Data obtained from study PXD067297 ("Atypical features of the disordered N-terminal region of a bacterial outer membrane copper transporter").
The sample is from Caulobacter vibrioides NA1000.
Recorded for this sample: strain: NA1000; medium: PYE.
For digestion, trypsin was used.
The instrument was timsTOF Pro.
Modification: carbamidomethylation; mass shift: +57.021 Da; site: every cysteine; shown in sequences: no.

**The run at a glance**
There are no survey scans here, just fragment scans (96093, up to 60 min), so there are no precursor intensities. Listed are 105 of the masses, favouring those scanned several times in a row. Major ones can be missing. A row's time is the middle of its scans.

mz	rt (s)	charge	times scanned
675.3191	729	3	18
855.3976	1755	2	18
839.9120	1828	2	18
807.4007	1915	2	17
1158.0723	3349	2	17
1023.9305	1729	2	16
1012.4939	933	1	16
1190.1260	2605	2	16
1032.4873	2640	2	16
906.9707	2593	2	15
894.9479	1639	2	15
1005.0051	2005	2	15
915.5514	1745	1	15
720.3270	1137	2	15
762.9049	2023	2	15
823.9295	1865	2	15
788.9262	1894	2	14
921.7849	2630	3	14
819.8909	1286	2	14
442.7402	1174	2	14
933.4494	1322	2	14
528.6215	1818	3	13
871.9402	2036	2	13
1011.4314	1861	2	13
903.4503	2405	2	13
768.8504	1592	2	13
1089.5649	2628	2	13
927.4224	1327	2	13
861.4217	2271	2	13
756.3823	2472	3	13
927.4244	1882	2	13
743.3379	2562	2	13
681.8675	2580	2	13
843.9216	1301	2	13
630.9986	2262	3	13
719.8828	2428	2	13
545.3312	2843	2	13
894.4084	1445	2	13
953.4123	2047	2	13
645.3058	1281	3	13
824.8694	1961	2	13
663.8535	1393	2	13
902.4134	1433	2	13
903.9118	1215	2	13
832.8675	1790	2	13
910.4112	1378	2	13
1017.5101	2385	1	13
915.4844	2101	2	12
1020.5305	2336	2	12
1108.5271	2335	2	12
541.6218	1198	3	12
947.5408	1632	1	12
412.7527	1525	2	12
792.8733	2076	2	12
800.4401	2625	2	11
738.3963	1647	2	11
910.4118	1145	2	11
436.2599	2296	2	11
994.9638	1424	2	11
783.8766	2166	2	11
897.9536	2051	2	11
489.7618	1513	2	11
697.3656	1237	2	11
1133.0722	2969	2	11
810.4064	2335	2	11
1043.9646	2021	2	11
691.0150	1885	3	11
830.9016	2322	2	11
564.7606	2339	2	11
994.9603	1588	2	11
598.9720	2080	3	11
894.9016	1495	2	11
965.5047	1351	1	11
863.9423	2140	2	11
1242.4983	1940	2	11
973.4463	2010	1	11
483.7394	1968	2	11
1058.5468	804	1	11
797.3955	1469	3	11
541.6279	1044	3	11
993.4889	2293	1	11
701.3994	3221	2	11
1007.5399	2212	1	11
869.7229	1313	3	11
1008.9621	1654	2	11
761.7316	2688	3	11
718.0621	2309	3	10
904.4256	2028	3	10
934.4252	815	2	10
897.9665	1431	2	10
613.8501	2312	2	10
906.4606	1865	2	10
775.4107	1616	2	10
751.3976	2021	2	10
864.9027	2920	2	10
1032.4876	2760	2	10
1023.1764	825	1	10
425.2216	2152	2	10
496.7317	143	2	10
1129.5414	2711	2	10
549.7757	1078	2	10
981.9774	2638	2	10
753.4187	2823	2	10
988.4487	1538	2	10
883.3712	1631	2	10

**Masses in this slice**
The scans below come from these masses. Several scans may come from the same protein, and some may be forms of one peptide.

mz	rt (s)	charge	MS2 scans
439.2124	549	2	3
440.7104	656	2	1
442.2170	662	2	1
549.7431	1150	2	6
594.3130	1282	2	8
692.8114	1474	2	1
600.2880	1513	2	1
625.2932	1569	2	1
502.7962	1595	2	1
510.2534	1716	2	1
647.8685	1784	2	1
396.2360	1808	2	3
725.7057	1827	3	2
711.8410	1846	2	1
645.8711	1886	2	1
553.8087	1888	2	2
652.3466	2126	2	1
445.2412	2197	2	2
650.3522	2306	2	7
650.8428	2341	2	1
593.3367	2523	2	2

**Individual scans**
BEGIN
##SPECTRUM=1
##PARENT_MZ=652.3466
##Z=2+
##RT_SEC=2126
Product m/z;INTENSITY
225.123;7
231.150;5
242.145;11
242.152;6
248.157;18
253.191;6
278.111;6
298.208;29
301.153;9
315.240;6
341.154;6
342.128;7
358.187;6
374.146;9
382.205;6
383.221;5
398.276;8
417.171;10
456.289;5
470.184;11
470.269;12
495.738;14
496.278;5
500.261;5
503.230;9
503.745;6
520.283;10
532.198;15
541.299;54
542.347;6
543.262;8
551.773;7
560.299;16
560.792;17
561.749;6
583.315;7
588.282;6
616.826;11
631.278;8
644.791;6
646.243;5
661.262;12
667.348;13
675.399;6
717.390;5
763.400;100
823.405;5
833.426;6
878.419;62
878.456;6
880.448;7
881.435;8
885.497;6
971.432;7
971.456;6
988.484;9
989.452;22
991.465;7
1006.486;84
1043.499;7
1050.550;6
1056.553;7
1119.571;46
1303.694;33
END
Peptide: ALLQDPEW(kyn)VTK
Probability correct: 85%
Alternative assignments: other, probability 15%
Annotation: y2 = 248.157, y6 = 763.400, y6^2 = 382.205, y7 = 878.419, y8 = 1006.486, y8^2 = 503.745, y9 = 1119.571, y9^2 = 560.299, y10^2 = 616.826, b3 = 298.208, b5 = 541.299, b9 = 1056.553, y4-NH3 = 520.283, y8-H2O = 988.484, y8-NH3 = 989.452, y9-NH3^2 = 551.773, parent = 1303.694, int LQ = 242.152, int DPE = 342.128

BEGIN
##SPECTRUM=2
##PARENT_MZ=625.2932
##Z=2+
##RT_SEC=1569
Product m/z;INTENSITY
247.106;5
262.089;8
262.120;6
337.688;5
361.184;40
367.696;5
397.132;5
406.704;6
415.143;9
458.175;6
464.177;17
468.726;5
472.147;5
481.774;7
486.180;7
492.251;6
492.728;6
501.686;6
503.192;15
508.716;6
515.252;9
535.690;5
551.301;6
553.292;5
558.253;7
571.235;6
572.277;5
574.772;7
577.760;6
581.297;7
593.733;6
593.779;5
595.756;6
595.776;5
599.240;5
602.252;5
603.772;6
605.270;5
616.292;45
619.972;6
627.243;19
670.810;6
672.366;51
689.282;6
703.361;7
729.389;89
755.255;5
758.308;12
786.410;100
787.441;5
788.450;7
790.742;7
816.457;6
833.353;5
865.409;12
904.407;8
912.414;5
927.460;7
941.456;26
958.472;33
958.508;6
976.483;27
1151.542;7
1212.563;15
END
Peptide: SDAW(kyn)GGPTIGER
Probability correct: 40%
Alternative assignments: other, probability 60%
Annotation: y3 = 361.184, y6 = 672.366, y7 = 729.389, y8 = 786.410, y9 = 976.483, b4 = 464.177, y9-H2O = 958.472, b5-H2O = 503.192, b8-H2O = 758.308, parent-H2O^2 = 616.292, int AW(kyn) = 262.120

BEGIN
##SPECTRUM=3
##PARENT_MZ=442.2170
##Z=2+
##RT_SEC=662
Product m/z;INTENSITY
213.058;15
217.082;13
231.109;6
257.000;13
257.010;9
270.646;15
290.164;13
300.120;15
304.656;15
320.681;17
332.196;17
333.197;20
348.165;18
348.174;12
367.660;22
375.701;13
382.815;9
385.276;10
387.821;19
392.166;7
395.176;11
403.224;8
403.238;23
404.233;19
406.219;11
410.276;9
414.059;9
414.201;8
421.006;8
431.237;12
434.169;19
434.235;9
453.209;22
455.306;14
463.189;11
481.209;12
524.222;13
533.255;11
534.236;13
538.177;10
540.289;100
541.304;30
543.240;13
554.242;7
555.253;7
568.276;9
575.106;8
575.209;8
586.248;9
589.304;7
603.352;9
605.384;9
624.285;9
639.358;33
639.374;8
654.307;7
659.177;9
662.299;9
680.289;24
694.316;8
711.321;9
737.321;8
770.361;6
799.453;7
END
Peptide: DEVHAAGGK
Probability correct: 99%
Annotation: y4 = 332.196, y5 = 403.224, y6 = 540.289, y6^2 = 270.646, y7 = 639.358, b4 = 481.209, b7 = 680.289, b8 = 737.321, y8-H2O^2 = 375.701, b4-H2O = 463.189, b5-H2O = 534.236, b7-H2O = 662.299, a2 = 217.082, a4 = 453.209

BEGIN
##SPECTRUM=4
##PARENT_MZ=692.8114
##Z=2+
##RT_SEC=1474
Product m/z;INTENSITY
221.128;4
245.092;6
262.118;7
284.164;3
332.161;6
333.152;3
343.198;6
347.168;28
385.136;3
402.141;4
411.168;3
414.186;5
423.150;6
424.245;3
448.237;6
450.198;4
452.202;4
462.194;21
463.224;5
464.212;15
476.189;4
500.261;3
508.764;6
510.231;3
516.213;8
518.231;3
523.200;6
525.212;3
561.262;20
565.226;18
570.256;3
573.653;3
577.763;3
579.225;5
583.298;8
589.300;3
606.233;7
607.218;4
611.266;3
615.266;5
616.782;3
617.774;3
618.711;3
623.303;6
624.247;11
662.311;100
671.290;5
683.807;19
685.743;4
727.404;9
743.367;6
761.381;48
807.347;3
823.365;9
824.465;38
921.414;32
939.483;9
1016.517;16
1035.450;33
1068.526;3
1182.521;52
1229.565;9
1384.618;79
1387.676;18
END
Peptide: TTFNCVTVDGDR
Probability correct: 99%
Annotation: y3 = 347.168, y4 = 462.194, y5 = 561.262, y6 = 662.311, y7 = 761.381, y8 = 921.414, y9 = 1035.450, y9^2 = 518.231, y10 = 1182.521, b4 = 464.212, b5 = 624.247, y7-H2O = 743.367, y8-H2O^2 = 452.202, b3-H2O = 332.161, b5-H2O = 606.233, b5-NH3 = 607.218, parent-H2O^2 = 683.807, parent = 1384.618, int FN = 262.118, int TFNC = 523.200

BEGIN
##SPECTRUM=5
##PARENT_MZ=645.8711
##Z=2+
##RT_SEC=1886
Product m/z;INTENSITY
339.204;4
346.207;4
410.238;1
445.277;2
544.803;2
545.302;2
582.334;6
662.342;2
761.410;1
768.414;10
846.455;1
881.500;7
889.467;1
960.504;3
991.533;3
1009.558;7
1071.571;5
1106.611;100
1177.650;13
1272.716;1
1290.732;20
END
Peptide: IAPQLWHVGAAK
Probability correct: 99%
Annotation: y4 = 346.207, y5 = 445.277, y6 = 582.334, y7 = 768.414, y8 = 881.500, y9 = 1009.558, y10 = 1106.611, y11 = 1177.650, b4 = 410.238, b7 = 846.455, y10-NH3^2 = 545.302, parent = 1290.732, int PQL = 339.204, int PQLWH = 662.342, int PQLWHV = 761.410

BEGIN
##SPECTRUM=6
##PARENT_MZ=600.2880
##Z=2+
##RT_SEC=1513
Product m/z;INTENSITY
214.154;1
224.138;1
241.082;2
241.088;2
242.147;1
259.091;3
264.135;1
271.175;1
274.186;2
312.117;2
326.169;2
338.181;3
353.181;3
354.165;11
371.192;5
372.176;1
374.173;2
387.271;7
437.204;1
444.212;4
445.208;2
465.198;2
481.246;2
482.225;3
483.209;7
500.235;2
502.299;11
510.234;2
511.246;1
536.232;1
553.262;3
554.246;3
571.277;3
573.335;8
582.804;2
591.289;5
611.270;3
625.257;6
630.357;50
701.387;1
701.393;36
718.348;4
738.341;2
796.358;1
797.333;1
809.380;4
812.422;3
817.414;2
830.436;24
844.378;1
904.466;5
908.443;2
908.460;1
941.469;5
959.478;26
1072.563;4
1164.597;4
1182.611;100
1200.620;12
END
Peptide: QYVAIN(deam)GDYR
Probability correct: 90%
Annotation: y2 = 338.181, y4 = 510.234, y5 = 625.257, y6 = 738.341, y7 = 809.380, y8 = 908.443, b3-NH3 = 374.173, b4-NH3 = 445.208, b8-H2O = 844.378, a2 = 264.135, parent-H2O^2 = 591.289

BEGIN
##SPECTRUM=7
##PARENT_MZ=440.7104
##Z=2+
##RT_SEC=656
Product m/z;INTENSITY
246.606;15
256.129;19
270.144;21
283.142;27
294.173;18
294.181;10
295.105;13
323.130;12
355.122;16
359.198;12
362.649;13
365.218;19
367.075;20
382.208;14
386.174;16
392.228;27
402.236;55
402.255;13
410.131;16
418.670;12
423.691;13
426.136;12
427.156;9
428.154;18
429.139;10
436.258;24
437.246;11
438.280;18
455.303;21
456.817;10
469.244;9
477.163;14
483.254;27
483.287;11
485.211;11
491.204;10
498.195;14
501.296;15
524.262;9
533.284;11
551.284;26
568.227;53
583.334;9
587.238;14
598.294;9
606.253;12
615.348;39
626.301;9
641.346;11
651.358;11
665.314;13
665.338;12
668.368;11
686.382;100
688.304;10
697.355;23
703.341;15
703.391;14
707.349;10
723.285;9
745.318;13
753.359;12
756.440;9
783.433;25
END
Peptide: QSNDAAFK
Probability correct: 85%
Alternative assignments: other, probability 15%
Annotation: y2 = 294.181, y3 = 365.218, y4 = 436.258, y5 = 551.284, y6 = 665.314, b6 = 587.238, b4-H2O = 427.156, b5-H2O = 498.195

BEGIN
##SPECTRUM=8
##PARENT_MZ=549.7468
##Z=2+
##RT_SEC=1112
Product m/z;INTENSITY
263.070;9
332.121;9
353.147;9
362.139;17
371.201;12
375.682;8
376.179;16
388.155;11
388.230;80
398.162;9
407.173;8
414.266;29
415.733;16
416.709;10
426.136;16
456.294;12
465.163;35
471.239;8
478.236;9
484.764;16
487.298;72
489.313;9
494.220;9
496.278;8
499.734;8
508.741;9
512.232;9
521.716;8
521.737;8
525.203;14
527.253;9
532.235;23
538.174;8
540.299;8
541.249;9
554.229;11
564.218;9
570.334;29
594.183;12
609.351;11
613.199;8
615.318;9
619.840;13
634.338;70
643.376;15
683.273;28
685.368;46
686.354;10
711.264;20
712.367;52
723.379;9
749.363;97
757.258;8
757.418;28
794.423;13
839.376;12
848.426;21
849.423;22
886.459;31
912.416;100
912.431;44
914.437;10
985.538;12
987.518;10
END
Peptide: GEYDM(ox)VGVGR
Probability correct: 99%
Annotation: y4 = 388.230, y5 = 487.298, y6 = 634.338, y7 = 749.363, y8 = 912.431, b4 = 465.163, b6 = 711.264, y4-NH3 = 371.201, y6-CH4SO = 570.334, y7-CH4SO = 685.368, y8-CH4SO = 848.426, y9-H2O^2 = 512.232, b3-H2O = 332.121, b5-H2O = 594.183, a6 = 683.273, int DM(ox)V = 362.139, int YDM(ox) = 426.136, int YDM(ox)V = 525.203, y8-CH4SO M+1 = 849.423

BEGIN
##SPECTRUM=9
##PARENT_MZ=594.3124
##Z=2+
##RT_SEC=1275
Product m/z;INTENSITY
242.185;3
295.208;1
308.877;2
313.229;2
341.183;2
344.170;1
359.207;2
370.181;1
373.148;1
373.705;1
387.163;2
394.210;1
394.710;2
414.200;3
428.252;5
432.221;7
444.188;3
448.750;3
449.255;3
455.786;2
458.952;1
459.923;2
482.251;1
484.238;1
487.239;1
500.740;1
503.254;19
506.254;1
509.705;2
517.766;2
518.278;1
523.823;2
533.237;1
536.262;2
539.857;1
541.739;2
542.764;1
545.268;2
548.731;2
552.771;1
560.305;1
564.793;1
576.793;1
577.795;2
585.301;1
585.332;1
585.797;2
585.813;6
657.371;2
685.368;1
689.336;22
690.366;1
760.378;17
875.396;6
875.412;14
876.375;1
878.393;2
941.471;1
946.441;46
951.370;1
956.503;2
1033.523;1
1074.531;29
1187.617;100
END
Peptide: LKADAWAEAGR
Probability correct: 99%
Annotation: y4 = 432.221, y5 = 503.254, y6 = 689.336, y7 = 760.378, y8 = 875.396, y9 = 946.441, y10 = 1074.531, b2 = 242.185, b3 = 313.229, b4 = 428.252, b6 = 685.368, b3-H2O = 295.208, a6 = 657.371, parent-H2O^2 = 585.301, parent-NH3^2 = 585.797, parent = 1187.617, int DAW = 373.148, int ADAW = 444.188

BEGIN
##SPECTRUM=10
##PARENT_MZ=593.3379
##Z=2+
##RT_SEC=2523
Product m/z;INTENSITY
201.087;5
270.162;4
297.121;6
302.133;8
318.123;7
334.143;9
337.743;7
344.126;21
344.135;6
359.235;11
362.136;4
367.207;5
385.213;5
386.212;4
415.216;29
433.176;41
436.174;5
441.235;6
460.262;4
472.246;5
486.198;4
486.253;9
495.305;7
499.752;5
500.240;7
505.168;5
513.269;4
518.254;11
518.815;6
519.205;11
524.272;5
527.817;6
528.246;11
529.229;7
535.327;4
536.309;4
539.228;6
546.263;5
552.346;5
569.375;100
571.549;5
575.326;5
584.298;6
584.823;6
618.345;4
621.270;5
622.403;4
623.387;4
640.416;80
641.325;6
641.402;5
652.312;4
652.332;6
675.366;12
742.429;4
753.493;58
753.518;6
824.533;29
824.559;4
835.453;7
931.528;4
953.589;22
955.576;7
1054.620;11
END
Peptide: MTEALAPLLAR
Probability correct: 99%
Annotation: y3 = 359.235, y5 = 569.375, y6 = 640.416, y7 = 753.493, y8 = 824.533, y9 = 953.589, y10 = 1054.620, y10^2 = 527.817, b3 = 362.136, b4 = 433.176, b5 = 546.263, y5-NH3 = 552.346, y6-NH3 = 623.387, y10-H2O^2 = 518.815, b3-H2O = 344.126, b5-H2O = 528.246, a3 = 334.143, parent-NH3^2 = 584.823, int EA = 201.087, int TEA = 302.133, int TEAL = 415.216

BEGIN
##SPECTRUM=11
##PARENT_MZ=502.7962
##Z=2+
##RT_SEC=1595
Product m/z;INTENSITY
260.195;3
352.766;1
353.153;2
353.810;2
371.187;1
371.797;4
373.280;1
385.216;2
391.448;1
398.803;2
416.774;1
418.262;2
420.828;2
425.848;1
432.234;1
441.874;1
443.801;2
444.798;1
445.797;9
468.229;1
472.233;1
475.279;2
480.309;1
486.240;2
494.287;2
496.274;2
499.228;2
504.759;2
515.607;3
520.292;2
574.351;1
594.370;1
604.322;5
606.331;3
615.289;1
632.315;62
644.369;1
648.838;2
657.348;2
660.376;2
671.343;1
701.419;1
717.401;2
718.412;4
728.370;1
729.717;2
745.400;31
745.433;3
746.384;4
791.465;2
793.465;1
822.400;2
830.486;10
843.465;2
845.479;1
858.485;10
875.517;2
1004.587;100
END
Peptide: GRFAAEILK
Probability correct: 75%
Alternative assignments: other, probability 25%
Annotation: y2 = 260.195, y3 = 373.280, y7 = 791.465, b4 = 432.234, b6 = 632.315, b7 = 745.400, b8 = 858.485, b5-NH3 = 486.240, b6-NH3 = 615.289, b7-NH3 = 728.370, a6 = 604.322, a7 = 717.401, a8 = 830.486, parent-NH3^2 = 494.287, parent = 1004.587

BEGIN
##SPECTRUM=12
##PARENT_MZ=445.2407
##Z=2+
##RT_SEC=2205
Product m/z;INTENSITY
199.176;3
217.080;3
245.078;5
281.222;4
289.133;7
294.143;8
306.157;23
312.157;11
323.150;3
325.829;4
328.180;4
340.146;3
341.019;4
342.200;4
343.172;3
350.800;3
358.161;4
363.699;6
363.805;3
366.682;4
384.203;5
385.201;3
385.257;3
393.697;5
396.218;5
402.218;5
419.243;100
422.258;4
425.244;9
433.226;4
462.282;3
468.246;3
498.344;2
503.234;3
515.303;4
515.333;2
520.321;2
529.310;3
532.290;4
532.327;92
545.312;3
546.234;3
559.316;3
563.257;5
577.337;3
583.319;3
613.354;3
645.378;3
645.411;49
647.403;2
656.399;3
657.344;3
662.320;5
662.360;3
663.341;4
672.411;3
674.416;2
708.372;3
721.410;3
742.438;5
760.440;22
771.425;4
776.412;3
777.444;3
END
Peptide: EDLLLMR
Probability correct: 90%
Annotation: y2 = 306.157, y3 = 419.243, y4 = 532.327, y5 = 645.411, y6 = 760.440, b2 = 245.078, b3 = 358.161, y2-NH3 = 289.133, y3-NH3 = 402.218, y4-NH3 = 515.303, a2 = 217.080, int DLL = 342.200

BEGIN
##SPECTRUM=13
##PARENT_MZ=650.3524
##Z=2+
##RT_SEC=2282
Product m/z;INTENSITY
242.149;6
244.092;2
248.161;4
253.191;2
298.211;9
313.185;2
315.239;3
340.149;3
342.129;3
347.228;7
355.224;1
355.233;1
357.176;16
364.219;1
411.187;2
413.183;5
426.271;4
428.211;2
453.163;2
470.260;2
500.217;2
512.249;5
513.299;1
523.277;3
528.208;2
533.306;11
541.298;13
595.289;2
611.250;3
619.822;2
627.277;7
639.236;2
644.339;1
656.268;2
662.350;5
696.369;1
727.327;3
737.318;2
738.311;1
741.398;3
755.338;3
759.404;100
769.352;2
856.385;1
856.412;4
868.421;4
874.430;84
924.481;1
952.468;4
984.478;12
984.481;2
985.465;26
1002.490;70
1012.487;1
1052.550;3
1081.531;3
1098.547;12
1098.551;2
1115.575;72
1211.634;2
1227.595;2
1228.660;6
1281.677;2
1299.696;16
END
Against scan 1, the neutral mass is about 3.99 Da lighter. Shared peaks include scan 1's b3, b5 and y2. Shifted by that mass: that scan's b9 to 1052.550, y6 to 759.404, y7 to 874.430, y8 to 1002.490, y9 to 1115.575.
Peptide: ALLQDPEWVTK
Probability correct: 99%
Annotation: y2 = 248.161, y3 = 347.228, y4 = 533.306, y5 = 662.350, y6 = 759.404, y7 = 874.430, y8 = 1002.490, y9 = 1115.575, y10 = 1228.660, b3 = 298.211, b4 = 426.271, b5 = 541.298, b9 = 1052.550, y5-H2O = 644.339, y6-H2O = 741.398, y7-H2O = 856.412, y8-H2O = 984.478, y8-NH3 = 985.465, y9-NH3 = 1098.547, y10-NH3 = 1211.634, parent = 1299.696, int LQ = 242.149, int QD = 244.092, int DPE = 342.129, int LLQ = 355.233, int LQD = 357.176, int PEW = 413.183, int LLQD = 470.260, int PEWV = 512.249, int DPEW = 528.208

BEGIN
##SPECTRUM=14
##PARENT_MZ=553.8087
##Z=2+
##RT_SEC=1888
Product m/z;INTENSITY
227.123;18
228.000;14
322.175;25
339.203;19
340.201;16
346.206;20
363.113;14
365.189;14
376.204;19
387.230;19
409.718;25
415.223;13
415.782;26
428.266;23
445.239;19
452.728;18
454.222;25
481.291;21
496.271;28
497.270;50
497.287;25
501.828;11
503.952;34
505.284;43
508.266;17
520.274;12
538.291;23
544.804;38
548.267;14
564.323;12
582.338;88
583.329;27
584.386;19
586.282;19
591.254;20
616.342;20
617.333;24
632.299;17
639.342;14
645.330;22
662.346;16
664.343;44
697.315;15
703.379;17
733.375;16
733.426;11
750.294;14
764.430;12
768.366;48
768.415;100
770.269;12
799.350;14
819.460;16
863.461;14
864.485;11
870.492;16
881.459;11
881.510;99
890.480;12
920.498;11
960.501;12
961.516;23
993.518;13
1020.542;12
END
Against scan 5, this peptide measures about 184.12 Da lighter. The peaks in common include scan 5's y4, y6, y7 and y8. Moved by the same mass: that scan's b7 to 662.346 (b5 here).
Peptide: PQLWHVGAAK
Probability correct: 99%
Annotation: y4 = 346.206, y6 = 582.338, y7 = 768.415, y8 = 881.510, y9^2 = 505.284, b3 = 339.203, b5 = 662.346, b7^2 = 409.718, b8^2 = 445.239, b9 = 960.501, y7-NH3^2 = 376.204, y8-NH3 = 864.485, b3-NH3 = 322.175, parent-H2O^2 = 544.804

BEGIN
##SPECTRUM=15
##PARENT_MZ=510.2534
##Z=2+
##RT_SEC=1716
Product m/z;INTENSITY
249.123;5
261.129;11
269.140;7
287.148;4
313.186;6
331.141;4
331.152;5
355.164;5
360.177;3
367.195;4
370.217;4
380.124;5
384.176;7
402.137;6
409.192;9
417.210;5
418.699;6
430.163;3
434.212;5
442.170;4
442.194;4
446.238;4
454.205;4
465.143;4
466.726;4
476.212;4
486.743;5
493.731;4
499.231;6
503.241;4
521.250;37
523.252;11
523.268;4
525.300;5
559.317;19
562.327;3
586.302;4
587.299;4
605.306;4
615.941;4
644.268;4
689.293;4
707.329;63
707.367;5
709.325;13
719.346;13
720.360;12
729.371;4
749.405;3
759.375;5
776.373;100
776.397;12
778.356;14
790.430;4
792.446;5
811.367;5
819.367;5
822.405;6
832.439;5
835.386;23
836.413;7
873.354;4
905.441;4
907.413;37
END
Peptide: ALQWSQMR
Probability correct: 85%
Alternative assignments: other, probability 15%
Annotation: y3 = 434.212, y4 = 521.250, y4^2 = 261.129, y5 = 707.329, y6 = 835.386, b3 = 313.186, b5 = 586.302, y4-H2O = 503.241, y6-H2O^2 = 409.192

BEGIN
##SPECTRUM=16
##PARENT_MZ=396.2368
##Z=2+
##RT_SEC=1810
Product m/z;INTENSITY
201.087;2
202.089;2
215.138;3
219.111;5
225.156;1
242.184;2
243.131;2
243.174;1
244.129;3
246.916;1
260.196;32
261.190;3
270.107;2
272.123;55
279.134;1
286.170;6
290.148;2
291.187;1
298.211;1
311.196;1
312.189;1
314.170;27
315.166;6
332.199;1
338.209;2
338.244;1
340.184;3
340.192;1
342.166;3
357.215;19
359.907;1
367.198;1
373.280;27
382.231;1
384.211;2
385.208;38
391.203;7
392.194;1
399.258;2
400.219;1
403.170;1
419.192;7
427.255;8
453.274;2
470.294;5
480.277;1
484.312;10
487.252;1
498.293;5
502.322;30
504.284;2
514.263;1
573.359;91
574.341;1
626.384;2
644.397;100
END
Peptide: FAAEILK
Probability correct: 99%
Annotation: y2 = 260.196, y3 = 373.280, y4 = 502.322, y5 = 573.359, y6 = 644.397, b2 = 219.111, b3 = 290.148, b4 = 419.192, y2-H2O = 242.184, y4-H2O = 484.312, y6-H2O = 626.384, b5-H2O = 514.263, int AE = 201.087, int EI-CO = 215.138, int EI = 243.131, int AAE = 272.123, int AEI = 314.170, int AAEI = 385.208, int AEIL = 427.255

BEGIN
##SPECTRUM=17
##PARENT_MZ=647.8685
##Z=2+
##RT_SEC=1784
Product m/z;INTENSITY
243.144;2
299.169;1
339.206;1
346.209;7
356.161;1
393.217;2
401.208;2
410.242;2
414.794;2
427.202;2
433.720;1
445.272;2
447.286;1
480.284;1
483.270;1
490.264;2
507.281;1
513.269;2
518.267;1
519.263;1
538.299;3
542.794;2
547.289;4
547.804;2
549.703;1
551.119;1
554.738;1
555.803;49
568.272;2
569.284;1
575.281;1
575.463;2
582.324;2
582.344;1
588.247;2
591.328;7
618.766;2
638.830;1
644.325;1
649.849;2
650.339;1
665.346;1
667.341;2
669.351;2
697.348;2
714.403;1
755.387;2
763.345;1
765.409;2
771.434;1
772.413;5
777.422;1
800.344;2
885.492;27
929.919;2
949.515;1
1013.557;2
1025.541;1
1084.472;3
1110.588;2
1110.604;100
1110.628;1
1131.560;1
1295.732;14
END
Compared with scan 5, the neutral mass is about 3.99 Da heavier. Recurring here: scan 5's b4, y4, y5 and y6. Moved by the same mass: scan 5's y7 to 772.413, y8 to 885.492, y9 to 1013.557, y10 to 1110.604.
Peptide: IAPQLW(kyn)HVGAAK
Probability correct: 90%
Annotation: y4 = 346.209, y5 = 445.272, y6 = 582.344, y7 = 772.413, y8 = 885.492, y9 = 1013.557, y9^2 = 507.281, y10 = 1110.604, y10^2 = 555.803, y11^2 = 591.328, b4 = 410.242, b8 = 949.515, y7-NH3 = 755.387, y10-NH3^2 = 547.289, b4-NH3 = 393.217, int VGAA = 299.169, int PQL = 339.206, int QLW(kyn)H = 569.284, int PQLW(kyn)HV = 765.409

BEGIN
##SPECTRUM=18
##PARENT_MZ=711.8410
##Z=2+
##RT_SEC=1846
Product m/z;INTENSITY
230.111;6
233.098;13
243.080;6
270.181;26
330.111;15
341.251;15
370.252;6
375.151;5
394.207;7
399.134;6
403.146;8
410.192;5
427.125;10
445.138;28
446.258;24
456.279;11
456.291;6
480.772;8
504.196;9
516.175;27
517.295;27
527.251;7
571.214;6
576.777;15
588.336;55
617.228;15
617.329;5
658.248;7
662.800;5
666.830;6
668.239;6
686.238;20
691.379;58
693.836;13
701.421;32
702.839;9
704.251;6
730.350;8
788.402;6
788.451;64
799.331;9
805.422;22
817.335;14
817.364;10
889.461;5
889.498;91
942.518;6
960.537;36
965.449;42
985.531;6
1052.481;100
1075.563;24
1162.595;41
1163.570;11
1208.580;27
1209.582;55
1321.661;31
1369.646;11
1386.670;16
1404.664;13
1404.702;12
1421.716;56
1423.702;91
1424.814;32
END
Peptide: EMSDATSIAAGELK
Probability correct: 99%
Annotation: y4 = 446.258, y5 = 517.295, y6 = 588.336, y7 = 701.421, y8 = 788.451, y9 = 889.498, y10 = 960.537, y10^2 = 480.772, y11 = 1075.563, y12 = 1162.595, y10-H2O = 942.518, b2-H2O = 243.080, b3-H2O = 330.111, b4-H2O = 445.138, b5-H2O = 516.175, b6-H2O = 617.228, b7-H2O = 704.251, b8-H2O = 817.335, a2 = 233.098, parent-H2O^2 = 702.839, int SDAT = 375.151
Likely co-fragmented peptide: VLGVSCNPQTFAK, 2+, precursor 710.87. Ions: b3 = 270.181, b5 = 456.279, y6 = 691.379, y7 = 805.422, y8 = 965.449, y9 = 1052.481, y11 = 1208.580, y12 = 1321.661

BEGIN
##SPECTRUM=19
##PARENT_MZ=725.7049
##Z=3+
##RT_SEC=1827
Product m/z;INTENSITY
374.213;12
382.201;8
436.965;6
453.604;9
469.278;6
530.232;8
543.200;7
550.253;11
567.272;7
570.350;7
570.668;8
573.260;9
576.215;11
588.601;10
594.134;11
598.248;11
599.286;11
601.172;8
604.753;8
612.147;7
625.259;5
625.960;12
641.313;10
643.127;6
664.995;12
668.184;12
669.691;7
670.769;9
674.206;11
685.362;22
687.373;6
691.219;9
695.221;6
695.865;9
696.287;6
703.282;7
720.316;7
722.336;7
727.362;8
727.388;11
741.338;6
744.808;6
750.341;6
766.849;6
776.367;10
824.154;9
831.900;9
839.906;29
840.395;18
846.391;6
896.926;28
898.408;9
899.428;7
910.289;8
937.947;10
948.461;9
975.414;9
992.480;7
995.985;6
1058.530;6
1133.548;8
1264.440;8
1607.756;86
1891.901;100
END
Peptide: ALVVNAGCANSFTGKPGADAVR
Probability correct: 90%
Annotation: y7 = 685.362, y14^2 = 695.865, y16 = 1607.756, y17^2 = 839.906, y18^2 = 896.926, y19 = 1891.901, y20^2 = 995.985, y19-NH3^2 = 937.947, b21-NH3^2 = 992.480

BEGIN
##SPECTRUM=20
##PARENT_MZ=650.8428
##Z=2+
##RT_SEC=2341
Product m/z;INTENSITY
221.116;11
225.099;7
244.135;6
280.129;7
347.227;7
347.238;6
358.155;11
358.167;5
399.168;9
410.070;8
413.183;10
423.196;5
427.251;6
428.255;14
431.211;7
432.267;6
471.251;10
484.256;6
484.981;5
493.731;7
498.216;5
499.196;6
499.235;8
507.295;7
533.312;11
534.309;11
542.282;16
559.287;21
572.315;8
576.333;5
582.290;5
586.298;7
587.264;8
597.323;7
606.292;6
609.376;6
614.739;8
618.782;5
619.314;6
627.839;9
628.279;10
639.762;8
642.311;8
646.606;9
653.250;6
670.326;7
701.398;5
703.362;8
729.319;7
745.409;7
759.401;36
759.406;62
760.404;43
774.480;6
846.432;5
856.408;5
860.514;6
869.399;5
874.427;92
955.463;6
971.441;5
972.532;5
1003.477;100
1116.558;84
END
Compared with scan 13, the neutral mass is about 0.98 Da heavier. The peaks in common include scan 13's y3, y4, y6 and y7. Shifted by that mass: that scan's b4 to 427.251, b5 to 542.282, y8 to 1003.477, y9 to 1116.558.
Peptide: ALLQ(deam)DPEWVTK
Probability correct: 99%
Annotation: y3 = 347.227, y4 = 533.312, y6 = 759.406, y7 = 874.427, y8 = 1003.477, y9 = 1116.558, b4 = 427.251, b5 = 542.282, y7-H2O = 856.408, y8-NH3^2 = 493.731, int PEW = 413.183, y6 M+1 = 760.404

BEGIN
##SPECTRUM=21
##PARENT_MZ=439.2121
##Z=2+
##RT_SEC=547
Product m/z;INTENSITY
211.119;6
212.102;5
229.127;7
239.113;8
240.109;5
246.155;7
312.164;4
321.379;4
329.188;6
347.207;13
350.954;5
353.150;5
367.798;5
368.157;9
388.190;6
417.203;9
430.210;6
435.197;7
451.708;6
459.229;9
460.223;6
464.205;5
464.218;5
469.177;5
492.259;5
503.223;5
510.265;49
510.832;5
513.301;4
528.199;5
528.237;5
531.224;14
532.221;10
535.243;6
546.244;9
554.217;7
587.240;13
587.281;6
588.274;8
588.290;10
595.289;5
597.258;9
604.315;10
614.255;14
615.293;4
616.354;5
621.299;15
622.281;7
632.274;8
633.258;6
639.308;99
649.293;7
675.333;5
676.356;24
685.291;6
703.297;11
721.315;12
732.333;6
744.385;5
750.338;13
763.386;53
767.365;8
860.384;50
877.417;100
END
Peptide: no confident match

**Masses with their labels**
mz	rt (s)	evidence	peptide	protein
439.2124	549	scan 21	no label	-
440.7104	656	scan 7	QSNDAAFK	SIMPL family protein (A0A0H3CAI1)
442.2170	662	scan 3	DEVHAAGGK	Old yellow enzyme (OYE)-family NADH:flavin oxidoreductase (A0A0H3C8H7)
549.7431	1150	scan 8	GEYDM(ox)VGVGR	Old yellow enzyme (OYE)-family NADH:flavin oxidoreductase (A0A0H3C8H7)
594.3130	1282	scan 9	LKADAWAEAGR	argJ
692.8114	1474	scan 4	TTFNCVTVDGDR	argJ
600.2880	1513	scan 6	QYVAIN(deam)GDYR	argJ
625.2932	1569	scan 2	SDAW(kyn)GGPTIGER (only a guess)	Old yellow enzyme (OYE)-family NADH:flavin oxidoreductase (A0A0H3C8H7), if the peptide is right
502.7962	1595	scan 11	GRFAAEILK (uncertain)	Old yellow enzyme (OYE)-family NADH:flavin oxidoreductase (A0A0H3C8H7), if the peptide is right
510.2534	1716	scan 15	ALQWSQMR	ATP-dependent protease subunit (A0A0H3C846)
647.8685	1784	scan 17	IAPQLW(kyn)HVGAAK	Old yellow enzyme (OYE)-family NADH:flavin oxidoreductase (A0A0H3C8H7)
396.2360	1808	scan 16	FAAEILK	Old yellow enzyme (OYE)-family NADH:flavin oxidoreductase (A0A0H3C8H7)
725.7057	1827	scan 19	ALVVNAGCANSFTGKPGADAVR	argJ
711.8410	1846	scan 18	EMSDATSIAAGELK	SIMPL family protein (A0A0H3CAI1)
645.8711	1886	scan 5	IAPQLWHVGAAK	Old yellow enzyme (OYE)-family NADH:flavin oxidoreductase (A0A0H3C8H7)
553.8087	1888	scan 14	PQLWHVGAAK	Old yellow enzyme (OYE)-family NADH:flavin oxidoreductase (A0A0H3C8H7)
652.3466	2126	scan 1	ALLQDPEW(kyn)VTK	Old yellow enzyme (OYE)-family NADH:flavin oxidoreductase (A0A0H3C8H7)
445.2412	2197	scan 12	EDLLLMR	argJ
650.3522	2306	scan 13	ALLQDPEWVTK	Old yellow enzyme (OYE)-family NADH:flavin oxidoreductase (A0A0H3C8H7)
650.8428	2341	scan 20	ALLQ(deam)DPEWVTK	Old yellow enzyme (OYE)-family NADH:flavin oxidoreductase (A0A0H3C8H7)
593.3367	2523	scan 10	MTEALAPLLAR	ATP-dependent protease subunit (A0A0H3C846)

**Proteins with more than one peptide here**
- Scans 1, 3, 5, 8, 13, 14, 16, 17 and 20: 6 peptides of Old yellow enzyme (OYE)-family NADH:flavin oxidoreductase (CCNA_02213, A0A0H3C8H7). These scans cover residues 90-110, 199-205 and 322-342 of its 363 residues. Scans 2 and 11 may belong here too.
- Scans 4, 6, 9, 12 and 19: 5 peptides of Arginine biosynthesis bifunctional protein ArgJ (argJ, Q9A3Y4). These scans cover residues 27-33, 71-92, 137-147, 214-225 and 393-402 of its 403 residues.
- Scans 7 and 18: 2 peptides of SIMPL family protein (CCNA_02378, A0A0H3CAI1). These scans cover residues 32-39 and 222-235 of its 248 residues.
- Scans 10 and 15: 2 peptides of ATP-dependent protease subunit (CCNA_02072, A0A0H3C846). These scans cover residues 1-11 and 247-254 of its 279 residues.